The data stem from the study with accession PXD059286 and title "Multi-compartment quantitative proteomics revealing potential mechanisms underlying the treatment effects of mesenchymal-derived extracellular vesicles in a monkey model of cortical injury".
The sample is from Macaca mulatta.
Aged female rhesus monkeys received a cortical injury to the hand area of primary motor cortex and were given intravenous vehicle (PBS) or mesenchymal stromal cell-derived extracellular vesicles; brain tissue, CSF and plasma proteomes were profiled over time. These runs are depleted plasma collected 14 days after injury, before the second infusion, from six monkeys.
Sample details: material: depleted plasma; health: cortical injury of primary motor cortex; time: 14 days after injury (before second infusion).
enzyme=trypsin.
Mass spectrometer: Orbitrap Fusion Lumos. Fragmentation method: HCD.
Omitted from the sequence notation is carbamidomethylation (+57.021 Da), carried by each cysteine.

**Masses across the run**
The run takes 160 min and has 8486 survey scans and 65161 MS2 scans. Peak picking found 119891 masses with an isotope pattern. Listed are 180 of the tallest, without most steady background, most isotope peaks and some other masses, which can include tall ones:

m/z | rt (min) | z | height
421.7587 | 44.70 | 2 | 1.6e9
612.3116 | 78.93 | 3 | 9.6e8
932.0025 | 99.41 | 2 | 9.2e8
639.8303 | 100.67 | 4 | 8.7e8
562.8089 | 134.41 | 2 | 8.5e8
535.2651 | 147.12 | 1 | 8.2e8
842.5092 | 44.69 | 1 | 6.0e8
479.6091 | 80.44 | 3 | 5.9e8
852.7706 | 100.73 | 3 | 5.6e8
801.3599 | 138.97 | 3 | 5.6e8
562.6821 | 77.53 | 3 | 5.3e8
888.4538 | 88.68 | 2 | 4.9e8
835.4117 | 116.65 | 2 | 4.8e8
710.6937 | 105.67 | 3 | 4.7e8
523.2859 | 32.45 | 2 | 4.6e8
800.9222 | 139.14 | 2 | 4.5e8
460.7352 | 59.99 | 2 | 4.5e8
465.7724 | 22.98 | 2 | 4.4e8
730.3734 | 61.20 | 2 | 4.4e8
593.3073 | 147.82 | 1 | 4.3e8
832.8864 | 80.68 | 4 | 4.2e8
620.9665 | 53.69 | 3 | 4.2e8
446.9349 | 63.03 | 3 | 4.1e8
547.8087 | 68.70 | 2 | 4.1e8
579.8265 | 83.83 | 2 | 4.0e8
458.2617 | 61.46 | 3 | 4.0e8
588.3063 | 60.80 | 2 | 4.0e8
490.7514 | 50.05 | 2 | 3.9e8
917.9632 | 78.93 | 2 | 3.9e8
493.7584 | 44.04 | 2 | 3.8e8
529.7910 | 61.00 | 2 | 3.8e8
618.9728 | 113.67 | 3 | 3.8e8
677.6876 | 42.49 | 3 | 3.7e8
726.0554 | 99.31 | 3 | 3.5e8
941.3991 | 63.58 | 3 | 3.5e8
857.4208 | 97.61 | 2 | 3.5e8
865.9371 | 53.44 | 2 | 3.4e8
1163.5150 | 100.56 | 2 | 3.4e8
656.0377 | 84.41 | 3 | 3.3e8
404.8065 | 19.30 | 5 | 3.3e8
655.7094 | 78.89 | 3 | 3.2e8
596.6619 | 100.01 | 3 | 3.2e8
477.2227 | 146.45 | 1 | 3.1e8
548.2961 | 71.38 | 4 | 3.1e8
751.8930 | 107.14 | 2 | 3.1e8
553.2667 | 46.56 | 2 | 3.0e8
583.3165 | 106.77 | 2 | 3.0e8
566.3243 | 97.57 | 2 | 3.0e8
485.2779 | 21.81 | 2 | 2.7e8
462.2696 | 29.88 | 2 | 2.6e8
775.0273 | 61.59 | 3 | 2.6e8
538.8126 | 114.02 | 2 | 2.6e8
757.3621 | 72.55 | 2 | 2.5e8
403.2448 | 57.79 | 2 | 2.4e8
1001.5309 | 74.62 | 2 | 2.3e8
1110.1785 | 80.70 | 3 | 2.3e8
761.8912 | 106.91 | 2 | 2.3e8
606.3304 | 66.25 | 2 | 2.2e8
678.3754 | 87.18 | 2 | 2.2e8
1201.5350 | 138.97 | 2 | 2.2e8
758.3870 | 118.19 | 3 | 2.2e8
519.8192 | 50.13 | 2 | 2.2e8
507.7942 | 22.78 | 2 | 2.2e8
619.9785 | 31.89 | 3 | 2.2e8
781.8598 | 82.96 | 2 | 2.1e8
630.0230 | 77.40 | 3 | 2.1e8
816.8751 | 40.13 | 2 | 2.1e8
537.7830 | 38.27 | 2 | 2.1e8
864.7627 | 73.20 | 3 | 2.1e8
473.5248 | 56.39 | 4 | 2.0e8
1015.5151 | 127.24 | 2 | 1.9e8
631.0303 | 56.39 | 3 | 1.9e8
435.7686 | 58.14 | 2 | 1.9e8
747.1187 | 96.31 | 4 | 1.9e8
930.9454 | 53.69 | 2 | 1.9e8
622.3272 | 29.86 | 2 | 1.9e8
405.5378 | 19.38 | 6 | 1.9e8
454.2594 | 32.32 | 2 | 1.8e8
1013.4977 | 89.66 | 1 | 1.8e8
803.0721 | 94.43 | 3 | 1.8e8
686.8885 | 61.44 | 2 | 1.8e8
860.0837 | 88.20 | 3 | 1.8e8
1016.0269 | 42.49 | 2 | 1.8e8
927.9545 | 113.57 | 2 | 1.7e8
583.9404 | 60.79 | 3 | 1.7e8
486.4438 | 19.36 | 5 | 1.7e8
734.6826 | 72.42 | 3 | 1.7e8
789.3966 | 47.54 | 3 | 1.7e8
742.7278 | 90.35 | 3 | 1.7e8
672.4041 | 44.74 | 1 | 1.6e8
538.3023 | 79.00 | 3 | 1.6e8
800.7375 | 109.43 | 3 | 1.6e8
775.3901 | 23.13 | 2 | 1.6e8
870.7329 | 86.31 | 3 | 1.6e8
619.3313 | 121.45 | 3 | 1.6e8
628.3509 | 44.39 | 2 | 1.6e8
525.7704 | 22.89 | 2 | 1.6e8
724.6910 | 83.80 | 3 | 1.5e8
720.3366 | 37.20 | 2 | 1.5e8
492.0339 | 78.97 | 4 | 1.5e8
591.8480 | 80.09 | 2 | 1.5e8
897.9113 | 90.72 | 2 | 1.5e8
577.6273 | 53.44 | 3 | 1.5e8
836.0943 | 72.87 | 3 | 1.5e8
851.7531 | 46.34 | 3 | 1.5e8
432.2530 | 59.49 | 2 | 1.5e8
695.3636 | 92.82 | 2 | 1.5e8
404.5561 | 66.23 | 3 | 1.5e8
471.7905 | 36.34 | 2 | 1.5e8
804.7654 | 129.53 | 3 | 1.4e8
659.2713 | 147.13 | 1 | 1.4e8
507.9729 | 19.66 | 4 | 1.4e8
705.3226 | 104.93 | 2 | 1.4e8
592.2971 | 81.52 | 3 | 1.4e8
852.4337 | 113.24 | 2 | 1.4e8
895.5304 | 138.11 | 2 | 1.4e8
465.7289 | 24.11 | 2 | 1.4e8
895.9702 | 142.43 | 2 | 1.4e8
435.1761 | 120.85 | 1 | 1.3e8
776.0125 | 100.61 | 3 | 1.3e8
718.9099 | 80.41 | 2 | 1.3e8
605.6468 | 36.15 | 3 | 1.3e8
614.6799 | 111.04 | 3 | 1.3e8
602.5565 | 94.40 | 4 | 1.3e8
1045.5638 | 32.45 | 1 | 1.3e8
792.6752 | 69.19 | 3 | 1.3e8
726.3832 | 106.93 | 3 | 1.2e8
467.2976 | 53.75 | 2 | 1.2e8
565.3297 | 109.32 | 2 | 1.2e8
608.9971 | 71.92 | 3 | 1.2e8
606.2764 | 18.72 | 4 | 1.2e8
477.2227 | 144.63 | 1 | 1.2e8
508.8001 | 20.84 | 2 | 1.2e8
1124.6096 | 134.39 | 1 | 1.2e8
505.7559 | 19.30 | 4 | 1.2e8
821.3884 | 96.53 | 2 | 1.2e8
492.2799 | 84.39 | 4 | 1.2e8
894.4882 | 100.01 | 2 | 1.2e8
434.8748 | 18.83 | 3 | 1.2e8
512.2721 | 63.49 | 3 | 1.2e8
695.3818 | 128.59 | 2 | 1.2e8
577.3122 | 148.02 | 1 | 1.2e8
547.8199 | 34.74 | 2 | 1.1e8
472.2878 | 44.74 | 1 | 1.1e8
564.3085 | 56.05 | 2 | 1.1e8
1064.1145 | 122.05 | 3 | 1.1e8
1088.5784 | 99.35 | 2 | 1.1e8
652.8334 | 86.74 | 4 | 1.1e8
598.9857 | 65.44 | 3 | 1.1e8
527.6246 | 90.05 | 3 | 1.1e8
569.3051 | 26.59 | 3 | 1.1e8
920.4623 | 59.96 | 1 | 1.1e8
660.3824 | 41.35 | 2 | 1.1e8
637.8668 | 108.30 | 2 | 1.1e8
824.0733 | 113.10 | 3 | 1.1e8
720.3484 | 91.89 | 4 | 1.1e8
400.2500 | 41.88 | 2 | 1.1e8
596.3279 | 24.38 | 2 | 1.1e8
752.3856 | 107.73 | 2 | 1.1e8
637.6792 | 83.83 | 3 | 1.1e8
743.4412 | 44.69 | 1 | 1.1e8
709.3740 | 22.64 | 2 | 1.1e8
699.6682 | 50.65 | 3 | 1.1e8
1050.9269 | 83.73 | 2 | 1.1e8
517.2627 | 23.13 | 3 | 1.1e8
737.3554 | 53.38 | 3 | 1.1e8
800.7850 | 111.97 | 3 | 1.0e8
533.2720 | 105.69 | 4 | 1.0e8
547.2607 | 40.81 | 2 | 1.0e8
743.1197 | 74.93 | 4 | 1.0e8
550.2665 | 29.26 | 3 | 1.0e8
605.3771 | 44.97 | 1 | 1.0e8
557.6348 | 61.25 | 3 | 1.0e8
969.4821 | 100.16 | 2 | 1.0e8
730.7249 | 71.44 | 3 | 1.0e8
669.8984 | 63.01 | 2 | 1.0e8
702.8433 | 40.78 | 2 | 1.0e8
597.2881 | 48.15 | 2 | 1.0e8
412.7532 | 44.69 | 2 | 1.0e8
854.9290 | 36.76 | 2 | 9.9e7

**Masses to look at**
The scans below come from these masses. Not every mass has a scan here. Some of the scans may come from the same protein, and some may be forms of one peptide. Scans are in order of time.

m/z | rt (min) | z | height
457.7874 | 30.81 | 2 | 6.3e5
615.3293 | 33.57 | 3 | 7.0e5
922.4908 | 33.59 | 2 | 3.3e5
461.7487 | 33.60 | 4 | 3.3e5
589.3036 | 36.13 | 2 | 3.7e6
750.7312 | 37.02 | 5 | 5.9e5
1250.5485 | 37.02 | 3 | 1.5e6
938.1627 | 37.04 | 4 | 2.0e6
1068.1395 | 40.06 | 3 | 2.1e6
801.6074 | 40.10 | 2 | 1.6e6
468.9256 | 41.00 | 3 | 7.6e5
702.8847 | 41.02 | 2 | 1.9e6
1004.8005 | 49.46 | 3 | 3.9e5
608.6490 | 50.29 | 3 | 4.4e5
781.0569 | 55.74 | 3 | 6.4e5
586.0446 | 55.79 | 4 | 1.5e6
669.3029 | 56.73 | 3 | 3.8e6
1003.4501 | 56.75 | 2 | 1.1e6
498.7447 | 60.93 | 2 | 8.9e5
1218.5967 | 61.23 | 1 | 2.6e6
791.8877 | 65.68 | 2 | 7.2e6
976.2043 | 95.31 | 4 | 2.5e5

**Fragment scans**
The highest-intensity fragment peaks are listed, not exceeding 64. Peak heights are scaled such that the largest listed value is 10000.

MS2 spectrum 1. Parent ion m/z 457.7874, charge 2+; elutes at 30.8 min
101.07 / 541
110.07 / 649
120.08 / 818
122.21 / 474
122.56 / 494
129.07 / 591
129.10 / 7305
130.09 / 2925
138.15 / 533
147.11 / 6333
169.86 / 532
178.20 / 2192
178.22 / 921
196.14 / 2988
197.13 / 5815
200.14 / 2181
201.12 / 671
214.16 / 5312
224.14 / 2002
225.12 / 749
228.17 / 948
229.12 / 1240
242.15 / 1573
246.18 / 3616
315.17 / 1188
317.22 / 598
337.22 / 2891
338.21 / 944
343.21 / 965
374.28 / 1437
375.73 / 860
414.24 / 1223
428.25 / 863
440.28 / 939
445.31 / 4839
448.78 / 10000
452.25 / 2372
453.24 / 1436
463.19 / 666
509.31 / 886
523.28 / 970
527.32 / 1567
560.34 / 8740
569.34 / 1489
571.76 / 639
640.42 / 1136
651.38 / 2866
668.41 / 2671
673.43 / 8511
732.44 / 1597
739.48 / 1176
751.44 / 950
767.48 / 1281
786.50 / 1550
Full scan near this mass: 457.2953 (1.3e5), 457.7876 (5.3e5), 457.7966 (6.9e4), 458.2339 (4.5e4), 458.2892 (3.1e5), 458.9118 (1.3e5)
Annotated peaks:
| m/z | ion |
|---|---|
| 147.11 | y1 +K |
| 246.18 | y2 +V |
| 374.28 | y3 +K |
| 445.31 | y4 +A |
| 560.34 | y5 +D |
| 673.43 | y6 +L |
| 337.22 | y6(2+) |
| 786.50 | y7 +L |
| 242.15 | b2 +QL |
| 129.10 | y1-H2O |
| 130.09 | y1-NH3 |
| 228.17 | y2-H2O |
| 224.14 | b2-H2O |
| 225.12 | b2-NH3 |
| 338.21 | b3-NH3 |
| 452.25 | b4-H2O |
| 453.24 | b4-NH3 |
| 523.28 | b5-H2O |
| 651.38 | b6-H2O |
| 751.44 | b7-NH3 |
| 375.73 | b7-H2O(2+) |
| 101.07 | a1 |
| 214.16 | a2 |
| 448.78 | prec-H2O(2+) |
| 200.14 | int AK |
| 201.12 | int LD-CO |
| 229.12 | int LD |
| 315.17 | int DAK |
| 414.24 | int DAKV |
Proposed peptide: QLLDAKVK (99%)
From: Factor VII-activating protease (HABP2, F7DAC5)

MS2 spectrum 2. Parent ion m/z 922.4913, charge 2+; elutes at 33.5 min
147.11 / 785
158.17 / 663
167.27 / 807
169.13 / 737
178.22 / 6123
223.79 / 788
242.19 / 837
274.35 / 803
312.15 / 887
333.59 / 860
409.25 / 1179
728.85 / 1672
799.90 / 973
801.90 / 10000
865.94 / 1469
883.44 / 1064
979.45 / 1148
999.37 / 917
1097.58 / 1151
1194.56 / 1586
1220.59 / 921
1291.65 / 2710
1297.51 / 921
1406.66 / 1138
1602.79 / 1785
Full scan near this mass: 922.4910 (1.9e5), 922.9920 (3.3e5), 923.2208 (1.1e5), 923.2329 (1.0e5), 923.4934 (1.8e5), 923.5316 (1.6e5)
Annotated peaks:
| m/z | ion |
|---|---|
| 147.11 | y1 +K |
| 409.25 | y3 +YV |
| 1097.58 | y9 |
| 1291.65 | y11 +GH |
| 1406.66 | y12 +D |
| 1602.79 | y14 +PV |
| 801.90 | y14(2+) |
| 242.19 | b2 +LK |
| 799.90 | b14(2+) |
| 312.15 | int PVD |
Proposed peptide: LKPVDGHCALESKYVK (99%)
From: Factor VII-activating protease (HABP2, F7DAC5)

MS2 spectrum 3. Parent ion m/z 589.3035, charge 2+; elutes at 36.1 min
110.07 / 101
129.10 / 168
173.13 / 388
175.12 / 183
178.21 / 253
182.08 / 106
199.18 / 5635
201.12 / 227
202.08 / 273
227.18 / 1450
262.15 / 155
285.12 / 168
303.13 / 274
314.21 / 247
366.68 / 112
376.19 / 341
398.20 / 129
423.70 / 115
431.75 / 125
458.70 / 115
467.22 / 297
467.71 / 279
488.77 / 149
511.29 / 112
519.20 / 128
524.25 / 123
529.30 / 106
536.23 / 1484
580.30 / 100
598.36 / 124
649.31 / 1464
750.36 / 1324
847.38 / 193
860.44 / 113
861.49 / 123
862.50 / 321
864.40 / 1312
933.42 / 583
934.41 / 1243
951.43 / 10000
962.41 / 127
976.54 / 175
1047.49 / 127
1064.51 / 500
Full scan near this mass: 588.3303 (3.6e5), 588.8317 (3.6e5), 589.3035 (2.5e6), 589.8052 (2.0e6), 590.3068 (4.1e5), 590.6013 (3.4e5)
Annotated peaks:
| m/z | ion |
|---|---|
| 175.12 | y1 +R |
| 262.15 | y2 +S |
| 376.19 | y3 +N |
| 536.23 | y4 +C |
| 649.31 | y5 +L |
| 750.36 | y6 +T |
| 864.40 | y7 +N |
| 951.43 | y8 +S |
| 1064.51 | y9 +I |
| 227.18 | b2 +LI |
| 314.21 | b3 +S |
| 529.30 | b5 +NT |
| 519.20 | y4-NH3 |
| 366.68 | y6-H2O(2+) |
| 847.38 | y7-NH3 |
| 423.70 | y7-H2O(2+) |
| 933.42 | y8-H2O |
| 934.41 | y8-NH3 |
| 467.22 | y8-H2O(2+) |
| 467.71 | y8-NH3(2+) |
| 1047.49 | y9-NH3 |
| 524.25 | y9-NH3(2+) |
| 511.29 | b5-H2O |
| 199.18 | a2 |
| 580.30 | prec-H2O(2+) |
| 173.13 | int IS-CO |
| 201.12 | int IS |
| 202.08 | int SN |
| 285.12 | int SNT-H2O |
| 303.13 | int SNT |
Proposed peptide: LISNTLCNSR (99%)
From: Factor VII-activating protease (HABP2, F7DAC5)

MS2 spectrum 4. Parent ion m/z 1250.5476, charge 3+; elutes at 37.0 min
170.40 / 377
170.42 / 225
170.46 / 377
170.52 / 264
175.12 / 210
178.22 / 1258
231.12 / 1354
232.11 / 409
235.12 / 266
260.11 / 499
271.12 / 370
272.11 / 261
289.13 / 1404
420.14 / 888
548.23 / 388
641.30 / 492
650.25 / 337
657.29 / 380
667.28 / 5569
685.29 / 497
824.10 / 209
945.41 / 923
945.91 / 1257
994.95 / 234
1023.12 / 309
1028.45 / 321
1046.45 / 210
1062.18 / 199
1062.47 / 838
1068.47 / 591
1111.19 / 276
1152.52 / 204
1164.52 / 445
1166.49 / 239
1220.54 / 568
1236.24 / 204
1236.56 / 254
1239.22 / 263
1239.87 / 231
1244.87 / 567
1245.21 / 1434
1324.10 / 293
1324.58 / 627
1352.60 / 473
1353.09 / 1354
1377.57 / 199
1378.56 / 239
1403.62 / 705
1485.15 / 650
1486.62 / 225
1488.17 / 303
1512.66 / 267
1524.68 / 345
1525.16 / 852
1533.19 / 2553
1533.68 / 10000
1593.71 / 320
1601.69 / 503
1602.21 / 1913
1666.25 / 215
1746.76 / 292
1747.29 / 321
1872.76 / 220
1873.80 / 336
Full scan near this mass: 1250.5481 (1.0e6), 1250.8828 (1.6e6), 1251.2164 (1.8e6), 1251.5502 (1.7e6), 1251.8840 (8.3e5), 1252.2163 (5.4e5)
Annotated peaks:
| m/z | ion |
|---|---|
| 175.12 | y1 +R |
| 667.28 | y6 |
| 1166.49 | y10 |
| 1377.57 | y12 +PN |
| 1533.68 | y13 +R |
| 994.95 | y17(2+) |
| 1324.10 | y23(2+) |
| 1352.60 | y24(2+) +G |
| 1533.19 | y27(2+) +PYT |
| 1601.69 | y28(2+) +H |
| 260.11 | b2 +CV |
| 420.14 | b3 +C |
| 548.23 | b4 +K |
| 685.29 | b5 +H |
| 945.41 | b7 +PY |
| 1046.45 | b8 +T |
| 1485.15 | b25(2+) |
| 650.25 | y6-NH3 |
| 1524.68 | y27-NH3(2+) |
| 1028.45 | b8-H2O |
| 232.11 | a2 |
| 657.29 | a5 |
| 1244.87 | prec-NH3(3+) |
| 235.12 | int HP |
| 289.13 | int CK |
| 1245.21 | prec-NH3(3+) iso1 |
| 1353.09 | y24(2+) iso1 |
Proposed peptide: CVCKHPYTGPSCSQVVPVCRPNPCQNSGTCSR (90%)
From: Factor VII-activating protease (HABP2, F7DAC5)

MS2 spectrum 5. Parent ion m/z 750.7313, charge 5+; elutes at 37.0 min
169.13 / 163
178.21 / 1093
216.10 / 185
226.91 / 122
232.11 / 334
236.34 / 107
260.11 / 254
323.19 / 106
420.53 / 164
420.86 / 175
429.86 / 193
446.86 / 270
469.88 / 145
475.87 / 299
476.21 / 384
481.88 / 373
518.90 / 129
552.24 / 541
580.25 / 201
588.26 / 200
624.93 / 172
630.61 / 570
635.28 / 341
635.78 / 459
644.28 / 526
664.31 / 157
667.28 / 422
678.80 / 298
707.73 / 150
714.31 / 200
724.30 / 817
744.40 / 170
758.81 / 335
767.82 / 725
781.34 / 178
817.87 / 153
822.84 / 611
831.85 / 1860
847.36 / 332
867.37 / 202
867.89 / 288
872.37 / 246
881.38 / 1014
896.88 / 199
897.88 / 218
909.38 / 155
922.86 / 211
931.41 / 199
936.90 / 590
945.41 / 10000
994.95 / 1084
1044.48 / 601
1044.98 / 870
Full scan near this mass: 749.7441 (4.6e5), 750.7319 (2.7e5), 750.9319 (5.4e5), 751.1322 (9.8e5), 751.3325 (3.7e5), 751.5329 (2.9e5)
Same neutral mass as scan 4, in a different charge state and at about the same time. Shared peaks include scan 4's b2, b7, y6 and y17(2+).
Annotated peaks:
| m/z | ion |
|---|---|
| 580.25 | y5 |
| 667.28 | y6 +S |
| 909.38 | y8 +QN |
| 847.36 | y14(2+) |
| 896.88 | y15(2+) +V |
| 630.61 | y16(3+) +P |
| 994.95 | y17(2+) +V |
| 1044.48 | y18(2+) +V |
| 260.11 | b2 +CV |
| 945.41 | b7 |
| 552.24 | b9(2+) +TG |
| 644.28 | b11(2+) +PS |
| 429.86 | b11(3+) |
| 724.30 | b12(2+) +C |
| 767.82 | b13(2+) +S |
| 831.85 | b14(2+) +Q |
| 881.38 | b15(2+) +V |
| 936.90 | y16-NH3(2+) |
| 635.28 | b11-H2O(2+) |
| 758.81 | b13-H2O(2+) |
| 822.84 | b14-H2O(2+) |
| 872.37 | b15-H2O(2+) |
| 232.11 | a2 |
| 216.10 | int SQ |
| 635.78 | b11-H2O(2+) iso1 |
| 1044.98 | y18(2+) iso1 |
Proposed peptide: CVCKHPYTGPSCSQVVPVCRPNPCQNSGTCSR (90%)
From: Factor VII-activating protease (HABP2, F7DAC5)

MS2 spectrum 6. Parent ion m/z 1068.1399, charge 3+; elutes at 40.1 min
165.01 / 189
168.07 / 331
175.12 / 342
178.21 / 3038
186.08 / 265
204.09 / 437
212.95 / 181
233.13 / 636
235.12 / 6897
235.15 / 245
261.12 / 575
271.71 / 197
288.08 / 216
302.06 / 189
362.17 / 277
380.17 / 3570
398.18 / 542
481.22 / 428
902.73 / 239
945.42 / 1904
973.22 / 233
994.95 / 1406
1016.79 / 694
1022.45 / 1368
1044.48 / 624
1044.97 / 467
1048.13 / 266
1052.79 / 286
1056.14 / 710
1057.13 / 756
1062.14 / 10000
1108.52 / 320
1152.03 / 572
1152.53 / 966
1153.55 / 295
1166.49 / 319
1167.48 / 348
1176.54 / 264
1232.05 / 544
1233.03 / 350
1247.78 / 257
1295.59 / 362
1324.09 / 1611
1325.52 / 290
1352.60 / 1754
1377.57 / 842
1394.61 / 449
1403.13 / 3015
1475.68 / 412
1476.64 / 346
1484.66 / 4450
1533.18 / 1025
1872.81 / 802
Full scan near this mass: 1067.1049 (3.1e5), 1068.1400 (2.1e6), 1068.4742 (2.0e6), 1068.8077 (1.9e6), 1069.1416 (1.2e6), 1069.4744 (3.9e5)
Relative to scan 5, this peptide measures about 547.22 Da lighter. Recurring here: that scan's y17(2+) and y18(2+). Shifted by that mass: that scan's b7 to 398.18 (b3 here).
Annotated peaks:
| m/z | ion |
|---|---|
| 175.12 | y1 +R |
| 1377.57 | y12 |
| 945.42 | y16(2+) |
| 994.95 | y17(2+) +V |
| 1044.48 | y18(2+) +V |
| 1108.52 | y19(2+) +Q |
| 1152.03 | y20(2+) +S |
| 1232.05 | y21(2+) +C |
| 1324.09 | y23(2+) +PS |
| 1352.60 | y24(2+) +G |
| 1403.13 | y25(2+) +T |
| 1484.66 | y26(2+) +Y |
| 1533.18 | y27(2+) +P |
| 1022.45 | y27(3+) |
| 235.12 | b2 +HP |
| 398.18 | b3 +Y |
| 1872.81 | y16-NH3 |
| 1394.61 | y25-NH3(2+) |
| 380.17 | b3-H2O |
| 481.22 | b4-H2O |
| 1295.59 | b12-H2O |
| 1062.14 | prec-H2O(3+) |
| 233.13 | int PY-CO |
| 261.12 | int PY |
| 362.17 | int PYT |
| 1152.53 | y20(2+) iso1 |
Proposed peptide: HPYTGPSCSQVVPVCRPNPCQNSGTCSR (99%)
From: Factor VII-activating protease (HABP2, F7DAC5)

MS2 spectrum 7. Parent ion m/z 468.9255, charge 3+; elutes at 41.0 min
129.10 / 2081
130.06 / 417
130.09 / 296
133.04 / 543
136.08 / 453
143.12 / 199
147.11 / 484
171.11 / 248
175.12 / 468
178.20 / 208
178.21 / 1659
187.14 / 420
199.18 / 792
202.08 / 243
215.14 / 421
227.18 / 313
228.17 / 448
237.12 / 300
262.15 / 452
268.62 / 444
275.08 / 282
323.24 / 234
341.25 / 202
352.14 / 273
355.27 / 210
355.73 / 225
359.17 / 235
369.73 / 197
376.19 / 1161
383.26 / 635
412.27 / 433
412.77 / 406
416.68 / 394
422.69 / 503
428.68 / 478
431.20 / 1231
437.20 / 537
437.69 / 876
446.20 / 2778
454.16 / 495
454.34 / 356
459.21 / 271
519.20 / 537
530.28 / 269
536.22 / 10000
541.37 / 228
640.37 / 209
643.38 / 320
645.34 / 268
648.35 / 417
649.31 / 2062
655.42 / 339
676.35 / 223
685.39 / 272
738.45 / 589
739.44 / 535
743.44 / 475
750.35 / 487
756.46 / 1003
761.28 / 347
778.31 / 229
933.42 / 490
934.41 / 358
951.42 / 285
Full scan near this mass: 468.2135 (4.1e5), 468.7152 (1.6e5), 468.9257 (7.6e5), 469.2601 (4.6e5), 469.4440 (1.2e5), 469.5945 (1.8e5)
Against scan 3, this peptide measures about 227.16 Da heavier. Shared peaks include that scan's y1, y2, y3, y4, y5, y6 and y8. Moved by the same mass: that scan's b2 to 454.34 (b4 here), b3 to 541.37 (b5 here), b5 to 756.46 (b7 here).
Annotated peaks:
| m/z | ion |
|---|---|
| 175.12 | y1 +R |
| 262.15 | y2 +S |
| 376.19 | y3 +N |
| 536.22 | y4 +C |
| 268.62 | y4(2+) |
| 649.31 | y5 +L |
| 750.35 | y6 +T |
| 951.42 | y8 +SN |
| 228.17 | b2 +VK |
| 341.25 | b3 +L |
| 454.34 | b4 +I |
| 541.37 | b5 +S |
| 655.42 | b6 +N |
| 756.46 | b7 +T |
| 359.17 | y3-NH3 |
| 519.20 | y4-NH3 |
| 933.42 | y8-H2O |
| 934.41 | y8-NH3 |
| 323.24 | b3-H2O |
| 738.45 | b7-H2O |
| 739.44 | b7-NH3 |
| 369.73 | b7-H2O(2+) |
| 187.14 | int TL-CO |
| 199.18 | int LI-CO |
| 202.08 | int SN |
| 215.14 | int TL |
| 227.18 | int LI |
| 275.08 | int CN |
| 355.27 | int KLI |
| 133.04 | imm C(cam) |
Proposed peptide: VKLISNTLCNSR (99%)
From: Factor VII-activating protease (HABP2, F7DAC5)

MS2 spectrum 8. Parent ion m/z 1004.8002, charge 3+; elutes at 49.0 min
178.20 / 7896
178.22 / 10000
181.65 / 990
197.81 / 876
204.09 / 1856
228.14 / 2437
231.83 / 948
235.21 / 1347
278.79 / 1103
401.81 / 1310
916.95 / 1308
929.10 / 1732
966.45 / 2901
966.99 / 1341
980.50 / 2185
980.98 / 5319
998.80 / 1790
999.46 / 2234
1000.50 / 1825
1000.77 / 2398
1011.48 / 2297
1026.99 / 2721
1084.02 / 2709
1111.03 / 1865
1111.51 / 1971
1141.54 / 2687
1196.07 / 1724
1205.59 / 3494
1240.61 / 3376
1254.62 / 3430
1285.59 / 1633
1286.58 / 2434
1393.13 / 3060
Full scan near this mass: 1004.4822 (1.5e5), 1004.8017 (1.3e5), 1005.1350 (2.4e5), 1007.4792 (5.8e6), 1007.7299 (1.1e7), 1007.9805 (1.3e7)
Annotated peaks:
| m/z | ion |
|---|---|
| 1011.48 | y8 |
| 1026.99 | y17(2+) |
| 1084.02 | y18(2+) +N |
| 1141.54 | y19(2+) +D |
| 1205.59 | y20(2+) +K |
| 1285.59 | y21(2+) +C |
| 1393.13 | y23(2+) +NT |
| 929.10 | y23(3+) |
| 228.14 | b2 +VQ |
| 998.80 | prec-H2O(3+) |
Proposed peptide: VQNTCKDNPCGRGQCLITQSPPYYR (90%)
From: Factor VII-activating protease (HABP2, F7DAC5)

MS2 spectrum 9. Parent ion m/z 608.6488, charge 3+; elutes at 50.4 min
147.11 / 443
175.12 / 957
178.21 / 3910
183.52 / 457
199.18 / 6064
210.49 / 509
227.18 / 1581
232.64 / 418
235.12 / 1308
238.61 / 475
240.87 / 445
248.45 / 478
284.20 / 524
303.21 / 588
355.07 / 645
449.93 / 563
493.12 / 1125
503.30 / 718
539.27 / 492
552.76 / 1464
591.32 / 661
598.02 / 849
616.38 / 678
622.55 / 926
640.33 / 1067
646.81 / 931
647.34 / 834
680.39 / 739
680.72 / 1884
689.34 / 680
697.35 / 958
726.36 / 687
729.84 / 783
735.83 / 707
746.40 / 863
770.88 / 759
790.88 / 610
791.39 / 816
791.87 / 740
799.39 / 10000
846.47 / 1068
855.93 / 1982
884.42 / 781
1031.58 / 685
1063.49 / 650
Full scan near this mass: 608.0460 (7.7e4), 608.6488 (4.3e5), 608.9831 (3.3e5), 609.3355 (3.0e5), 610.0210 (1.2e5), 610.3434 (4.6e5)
Annotated peaks:
| m/z | ion |
|---|---|
| 147.11 | y1 +K |
| 303.21 | y2 +R |
| 503.30 | y4 +AE |
| 616.38 | y5 +I |
| 846.47 | y7 +TE |
| 1031.58 | y9 +GK |
| 697.35 | y12(2+) +DSC |
| 770.88 | y13(2+) +F |
| 799.39 | y14(2+) +G |
| 855.93 | y15(2+) +L |
| 227.18 | b2 +LL |
| 284.20 | b3 +G |
| 790.88 | y14-NH3(2+) |
| 199.18 | a2 |
Proposed peptide: LLGFDSCGKTEIAERK (99%)
From: Factor VII-activating protease (HABP2, F7DAC5)

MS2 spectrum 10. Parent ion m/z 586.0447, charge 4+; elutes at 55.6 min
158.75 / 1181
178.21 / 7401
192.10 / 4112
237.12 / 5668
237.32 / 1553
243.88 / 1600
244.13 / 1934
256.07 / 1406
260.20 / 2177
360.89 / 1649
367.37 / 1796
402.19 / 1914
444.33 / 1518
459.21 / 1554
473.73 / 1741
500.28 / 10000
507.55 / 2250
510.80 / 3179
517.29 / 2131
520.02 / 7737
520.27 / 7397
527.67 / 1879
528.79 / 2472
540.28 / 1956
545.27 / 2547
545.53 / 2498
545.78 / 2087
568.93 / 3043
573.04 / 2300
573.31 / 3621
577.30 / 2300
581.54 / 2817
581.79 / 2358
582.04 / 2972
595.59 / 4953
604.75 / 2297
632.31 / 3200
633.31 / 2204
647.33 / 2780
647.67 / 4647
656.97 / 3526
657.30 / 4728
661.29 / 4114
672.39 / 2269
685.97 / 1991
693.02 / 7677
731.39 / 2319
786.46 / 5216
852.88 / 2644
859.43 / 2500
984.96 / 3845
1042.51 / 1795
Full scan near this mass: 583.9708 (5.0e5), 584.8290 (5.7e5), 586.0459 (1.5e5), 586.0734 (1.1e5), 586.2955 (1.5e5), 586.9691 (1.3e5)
Annotated peaks:
| m/z | ion |
|---|---|
| 260.20 | y2 +LK |
| 444.33 | y4 +AL |
| 786.46 | y7 +NDI |
| 510.80 | y9(2+) +PH |
| 647.33 | y16(3+) |
| 693.02 | y17(3+) +H |
| 520.02 | y17(4+) |
| 604.75 | b9(2+) |
| 661.29 | b10(2+) +I |
| 595.59 | b14(3+) |
| 984.96 | b16(2+) +IA |
| 656.97 | b16(3+) |
| 237.12 | a2 |
| 581.54 | prec-H2O(4+) |
| 581.79 | prec-NH3(4+) |
| 520.27 | y17(4+) iso1 |
| 582.04 | prec-NH3(4+) iso1 |
| 647.67 | y16(3+) iso1 |
| 657.30 | b16(3+) iso1 |
Proposed peptide: YTHYNERDEIPHNDIALLK (99%)
From: Factor VII-activating protease (HABP2, F7DAC5)

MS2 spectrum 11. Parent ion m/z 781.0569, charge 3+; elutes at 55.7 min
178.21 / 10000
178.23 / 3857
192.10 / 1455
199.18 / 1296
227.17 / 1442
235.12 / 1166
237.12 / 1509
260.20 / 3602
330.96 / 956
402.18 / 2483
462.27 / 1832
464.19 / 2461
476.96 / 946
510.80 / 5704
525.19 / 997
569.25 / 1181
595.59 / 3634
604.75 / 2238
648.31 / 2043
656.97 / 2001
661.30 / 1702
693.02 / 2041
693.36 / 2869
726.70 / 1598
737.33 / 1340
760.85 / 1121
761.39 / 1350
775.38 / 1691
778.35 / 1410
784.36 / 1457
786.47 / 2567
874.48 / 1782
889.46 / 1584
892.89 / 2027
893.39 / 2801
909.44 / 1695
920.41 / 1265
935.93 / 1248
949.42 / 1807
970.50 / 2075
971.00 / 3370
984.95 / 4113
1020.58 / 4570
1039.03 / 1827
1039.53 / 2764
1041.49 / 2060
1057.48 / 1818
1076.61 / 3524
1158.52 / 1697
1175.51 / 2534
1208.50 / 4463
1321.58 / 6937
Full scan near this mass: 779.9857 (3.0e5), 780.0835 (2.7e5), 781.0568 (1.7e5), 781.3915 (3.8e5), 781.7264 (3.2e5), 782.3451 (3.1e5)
Same neutral mass as scan 10, at another charge and at about the same time. Recurring here: that scan's b9(2+), b10(2+), b16(2+), y2, y7, y9(2+) and y17(3+).
Annotated peaks:
| m/z | ion |
|---|---|
| 260.20 | y2 +LK |
| 786.47 | y7 |
| 462.27 | y8(2+) +H |
| 1020.58 | y9 +P |
| 510.80 | y9(2+) |
| 970.50 | y16(2+) |
| 1039.03 | y17(2+) +H |
| 693.02 | y17(3+) |
| 726.70 | y18(3+) +T |
| 402.18 | b3 +YTH |
| 1208.50 | b9 |
| 604.75 | b9(2+) |
| 1321.58 | b10 +I |
| 661.30 | b10(2+) |
| 778.35 | b12(2+) +PH |
| 892.89 | b14(2+) +ND |
| 949.42 | b15(2+) +I |
| 984.95 | b16(2+) +A |
| 1041.49 | b17(2+) +L |
| 237.12 | a2 |
| 775.38 | prec-NH3(3+) |
| 199.18 | int LL-CO |
| 227.17 | int LL |
| 235.12 | int PH |
| 464.19 | int PHND |
| 648.31 | int PHNDIA |
| 693.36 | y17(3+) iso1 |
| 893.39 | b14(2+) iso1 |
| 971.00 | y16(2+) iso1 |
| 1039.53 | y17(2+) iso1 |
Proposed peptide: YTHYNERDEIPHNDIALLK (99%)
From: Factor VII-activating protease (HABP2, F7DAC5)

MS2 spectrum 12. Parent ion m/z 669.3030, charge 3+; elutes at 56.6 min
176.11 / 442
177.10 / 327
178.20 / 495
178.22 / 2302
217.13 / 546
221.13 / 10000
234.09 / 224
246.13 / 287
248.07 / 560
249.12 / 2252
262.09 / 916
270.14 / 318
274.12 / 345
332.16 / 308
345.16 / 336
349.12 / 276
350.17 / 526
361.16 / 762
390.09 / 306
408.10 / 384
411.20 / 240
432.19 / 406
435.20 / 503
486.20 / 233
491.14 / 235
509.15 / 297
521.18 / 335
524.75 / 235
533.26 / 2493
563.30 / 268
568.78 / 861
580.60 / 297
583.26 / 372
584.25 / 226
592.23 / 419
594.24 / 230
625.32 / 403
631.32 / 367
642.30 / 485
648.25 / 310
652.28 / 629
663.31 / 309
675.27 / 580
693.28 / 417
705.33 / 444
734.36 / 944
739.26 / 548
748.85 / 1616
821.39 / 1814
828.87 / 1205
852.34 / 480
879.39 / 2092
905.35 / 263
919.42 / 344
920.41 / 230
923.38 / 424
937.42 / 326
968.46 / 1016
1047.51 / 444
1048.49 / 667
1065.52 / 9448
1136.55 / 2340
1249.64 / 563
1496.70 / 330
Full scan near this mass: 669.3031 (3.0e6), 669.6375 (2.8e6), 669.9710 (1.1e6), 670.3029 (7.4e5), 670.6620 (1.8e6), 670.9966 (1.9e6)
Annotated peaks:
| m/z | ion |
|---|---|
| 435.20 | y3 +CQK |
| 563.30 | y4 +K |
| 734.36 | y6 +GN |
| 821.39 | y7 +S |
| 411.20 | y7(2+) |
| 968.46 | y8 +F |
| 1065.52 | y9 +P |
| 533.26 | y9(2+) |
| 1136.55 | y10 +A |
| 568.78 | y10(2+) |
| 1249.64 | y11 +L |
| 625.32 | y11(2+) |
| 705.33 | y12(2+) +C |
| 1496.70 | y13 +S |
| 748.85 | y13(2+) |
| 828.87 | y14(2+) +C |
| 879.39 | y15(2+) +T |
| 249.12 | b2 +TF |
| 350.17 | b3 +T |
| 1047.51 | y9-H2O |
| 1048.49 | y9-NH3 |
| 524.75 | y9-NH3(2+) |
| 332.16 | b3-H2O |
| 739.26 | b6-H2O |
| 852.34 | b7-H2O |
| 923.38 | b8-H2O |
| 221.13 | a2 |
| 234.09 | int TC-CO |
| 246.13 | int CL-CO |
| 248.07 | int CS |
| 262.09 | int TC |
| 274.12 | int CL |
| 345.16 | int CLA |
| 349.12 | int TCS |
| 361.16 | int SCL |
| 390.09 | int CSC-H2O |
| 408.10 | int CSC |
| 432.19 | int SCLA |
| 509.15 | int TCSC |
| 521.18 | int CSCL |
| 631.32 | int PFSGNK |
Proposed peptide: TFTCSCLAPFSGNKCQK (99%)
From: Factor VII-activating protease (HABP2, F7DAC5)

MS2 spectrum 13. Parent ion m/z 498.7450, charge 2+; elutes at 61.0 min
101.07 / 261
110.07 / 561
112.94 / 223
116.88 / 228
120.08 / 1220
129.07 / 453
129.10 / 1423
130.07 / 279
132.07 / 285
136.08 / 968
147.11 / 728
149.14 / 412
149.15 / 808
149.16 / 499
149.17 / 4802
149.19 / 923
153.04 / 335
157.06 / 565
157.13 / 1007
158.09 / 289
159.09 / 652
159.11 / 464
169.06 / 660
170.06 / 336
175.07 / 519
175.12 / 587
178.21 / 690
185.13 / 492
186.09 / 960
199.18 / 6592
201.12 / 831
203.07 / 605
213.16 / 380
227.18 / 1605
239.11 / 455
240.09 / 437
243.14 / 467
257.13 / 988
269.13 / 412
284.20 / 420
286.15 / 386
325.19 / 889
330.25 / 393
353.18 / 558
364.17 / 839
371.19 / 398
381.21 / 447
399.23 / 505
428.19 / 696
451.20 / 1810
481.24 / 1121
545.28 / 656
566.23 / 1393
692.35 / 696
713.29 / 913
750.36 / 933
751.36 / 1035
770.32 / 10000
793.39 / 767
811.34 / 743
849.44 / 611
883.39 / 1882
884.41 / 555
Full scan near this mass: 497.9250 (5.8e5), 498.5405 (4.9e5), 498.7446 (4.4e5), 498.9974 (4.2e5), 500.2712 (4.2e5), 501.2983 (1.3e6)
Compared with scan 9, the neutral mass is about 827.45 Da lighter. Shared peaks include that scan's b2, b3 and y1.
Annotated peaks:
| m/z | ion |
|---|---|
| 147.11 | y1 +K |
| 364.17 | y3 +CG |
| 451.20 | y4 +S |
| 566.23 | y5 +D |
| 713.29 | y6 +F |
| 770.32 | y7 +G |
| 883.39 | y8 +L |
| 227.18 | b2 +LL |
| 284.20 | b3 +G |
| 129.10 | y1-H2O |
| 199.18 | a2 |
| 175.07 | int DS-CO |
| 203.07 | int DS |
| 120.08 | imm F |
Proposed peptide: LLGFDSCGK (99%)
From: Factor VII-activating protease (HABP2, F7DAC5)

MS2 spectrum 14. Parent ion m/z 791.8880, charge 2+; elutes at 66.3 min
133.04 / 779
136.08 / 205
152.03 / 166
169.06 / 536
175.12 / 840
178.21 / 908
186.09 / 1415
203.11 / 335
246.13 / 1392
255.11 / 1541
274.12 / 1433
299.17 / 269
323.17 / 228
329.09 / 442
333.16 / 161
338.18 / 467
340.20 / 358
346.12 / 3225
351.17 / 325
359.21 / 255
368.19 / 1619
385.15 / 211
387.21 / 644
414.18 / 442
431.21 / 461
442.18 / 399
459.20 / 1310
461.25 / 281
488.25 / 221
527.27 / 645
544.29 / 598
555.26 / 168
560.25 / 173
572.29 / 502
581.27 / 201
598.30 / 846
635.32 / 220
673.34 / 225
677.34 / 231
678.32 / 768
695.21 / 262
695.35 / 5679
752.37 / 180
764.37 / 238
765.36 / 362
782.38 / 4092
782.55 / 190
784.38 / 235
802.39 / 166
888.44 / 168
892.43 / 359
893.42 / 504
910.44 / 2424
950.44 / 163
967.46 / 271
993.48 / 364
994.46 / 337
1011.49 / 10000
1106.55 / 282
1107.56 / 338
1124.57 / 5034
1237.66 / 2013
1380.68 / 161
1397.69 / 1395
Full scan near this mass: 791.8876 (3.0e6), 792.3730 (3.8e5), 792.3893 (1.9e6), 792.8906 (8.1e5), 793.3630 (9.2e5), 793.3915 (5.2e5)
Annotated peaks:
| m/z | ion |
|---|---|
| 175.12 | y1 +R |
| 338.18 | y2 +Y |
| 598.30 | y4 +PY |
| 695.35 | y5 +P |
| 782.38 | y6 +S |
| 910.44 | y7 +Q |
| 1011.49 | y8 +T |
| 1124.57 | y9 +I |
| 1237.66 | y10 +L |
| 1397.69 | y11 +C |
| 186.09 | b2 +GQ |
| 346.12 | b3 +C |
| 459.20 | b4 +L |
| 572.29 | b5 +I |
| 673.34 | b6 +T |
| 581.27 | y4-NH3 |
| 678.32 | y5-NH3 |
| 764.37 | y6-H2O |
| 892.43 | y7-H2O |
| 893.42 | y7-NH3 |
| 993.48 | y8-H2O |
| 994.46 | y8-NH3 |
| 1107.56 | y9-NH3 |
| 169.06 | b2-NH3 |
| 329.09 | b3-NH3 |
| 442.18 | b4-NH3 |
| 555.26 | b5-NH3 |
| 431.21 | a4 |
| 544.29 | a5 |
| 246.13 | int CL-CO |
| 274.12 | int CL |
| 387.21 | int CLI |
| 488.25 | int CLIT |
| 133.04 | imm C(cam) |
| 136.08 | imm Y |
Proposed peptide: GQCLITQSPPYYR (99%)
From: Factor VII-activating protease (HABP2, F7DAC5)

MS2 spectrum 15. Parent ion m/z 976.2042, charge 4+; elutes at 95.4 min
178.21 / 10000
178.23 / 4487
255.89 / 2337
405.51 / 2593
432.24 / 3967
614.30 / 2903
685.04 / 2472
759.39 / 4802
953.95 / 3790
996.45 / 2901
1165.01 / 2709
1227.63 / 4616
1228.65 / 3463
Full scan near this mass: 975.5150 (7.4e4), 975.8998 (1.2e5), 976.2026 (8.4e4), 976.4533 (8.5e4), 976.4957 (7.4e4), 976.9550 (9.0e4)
Annotated peaks:
| m/z | ion |
|---|---|
| 432.24 | y4 |
| 759.39 | y7 +PTE |
| 1227.63 | y11 |
| 614.30 | y11(2+) |
Proposed peptide: VSNDKVKWEYCDVSACAAQDIAYPEEIPTEPSTK picked at isotope +1 (60%)
From: Factor VII-activating protease (HABP2, F7DAC5), if the peptide is right

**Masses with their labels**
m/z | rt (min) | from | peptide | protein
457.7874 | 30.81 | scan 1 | QLLDAKVK | HABP2
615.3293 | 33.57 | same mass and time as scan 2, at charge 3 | LKPVDGHCALESKYVK | HABP2
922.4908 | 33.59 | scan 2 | LKPVDGHCALESKYVK | HABP2
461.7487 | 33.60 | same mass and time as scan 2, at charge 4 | LKPVDGHCALESKYVK | HABP2
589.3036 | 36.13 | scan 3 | LISNTLCNSR | HABP2
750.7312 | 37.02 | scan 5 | CVCKHPYTGPSCSQVVPVCRPNPCQNSGTCSR | HABP2
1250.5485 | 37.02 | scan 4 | CVCKHPYTGPSCSQVVPVCRPNPCQNSGTCSR | HABP2
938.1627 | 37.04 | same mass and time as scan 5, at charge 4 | CVCKHPYTGPSCSQVVPVCRPNPCQNSGTCSR | HABP2
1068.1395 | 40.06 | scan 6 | HPYTGPSCSQVVPVCRPNPCQNSGTCSR | HABP2
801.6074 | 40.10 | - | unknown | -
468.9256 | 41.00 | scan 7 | VKLISNTLCNSR | HABP2
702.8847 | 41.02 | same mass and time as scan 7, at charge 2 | VKLISNTLCNSR | HABP2
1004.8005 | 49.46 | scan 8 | VQNTCKDNPCGRGQCLITQSPPYYR | HABP2
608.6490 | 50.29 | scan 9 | LLGFDSCGKTEIAERK | HABP2
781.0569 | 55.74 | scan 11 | YTHYNERDEIPHNDIALLK | HABP2
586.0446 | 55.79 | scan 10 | YTHYNERDEIPHNDIALLK | HABP2
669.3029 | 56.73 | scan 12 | TFTCSCLAPFSGNKCQK | HABP2
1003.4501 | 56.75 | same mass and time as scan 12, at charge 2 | TFTCSCLAPFSGNKCQK | HABP2
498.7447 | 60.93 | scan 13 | LLGFDSCGK | HABP2
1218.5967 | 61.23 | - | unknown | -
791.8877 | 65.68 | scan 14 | GQCLITQSPPYYR | HABP2
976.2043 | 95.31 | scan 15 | VSNDKVKWEYCDVSACAAQDIAYPEEIPTEPSTK picked at isotope +1 (uncertain) | HABP2, if the peptide is right

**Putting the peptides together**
- Scans 1, 2, 3, 4, 5, 6, 7, 8, 9, 10, 11, 12, 13 and 14: 12 peptides of Factor VII-activating protease (HABP2, F7DAC5). These scans cover residues 94-167, 295-310, 398-432 and 463-480 of its 560 residues. Scan 15 may belong here too.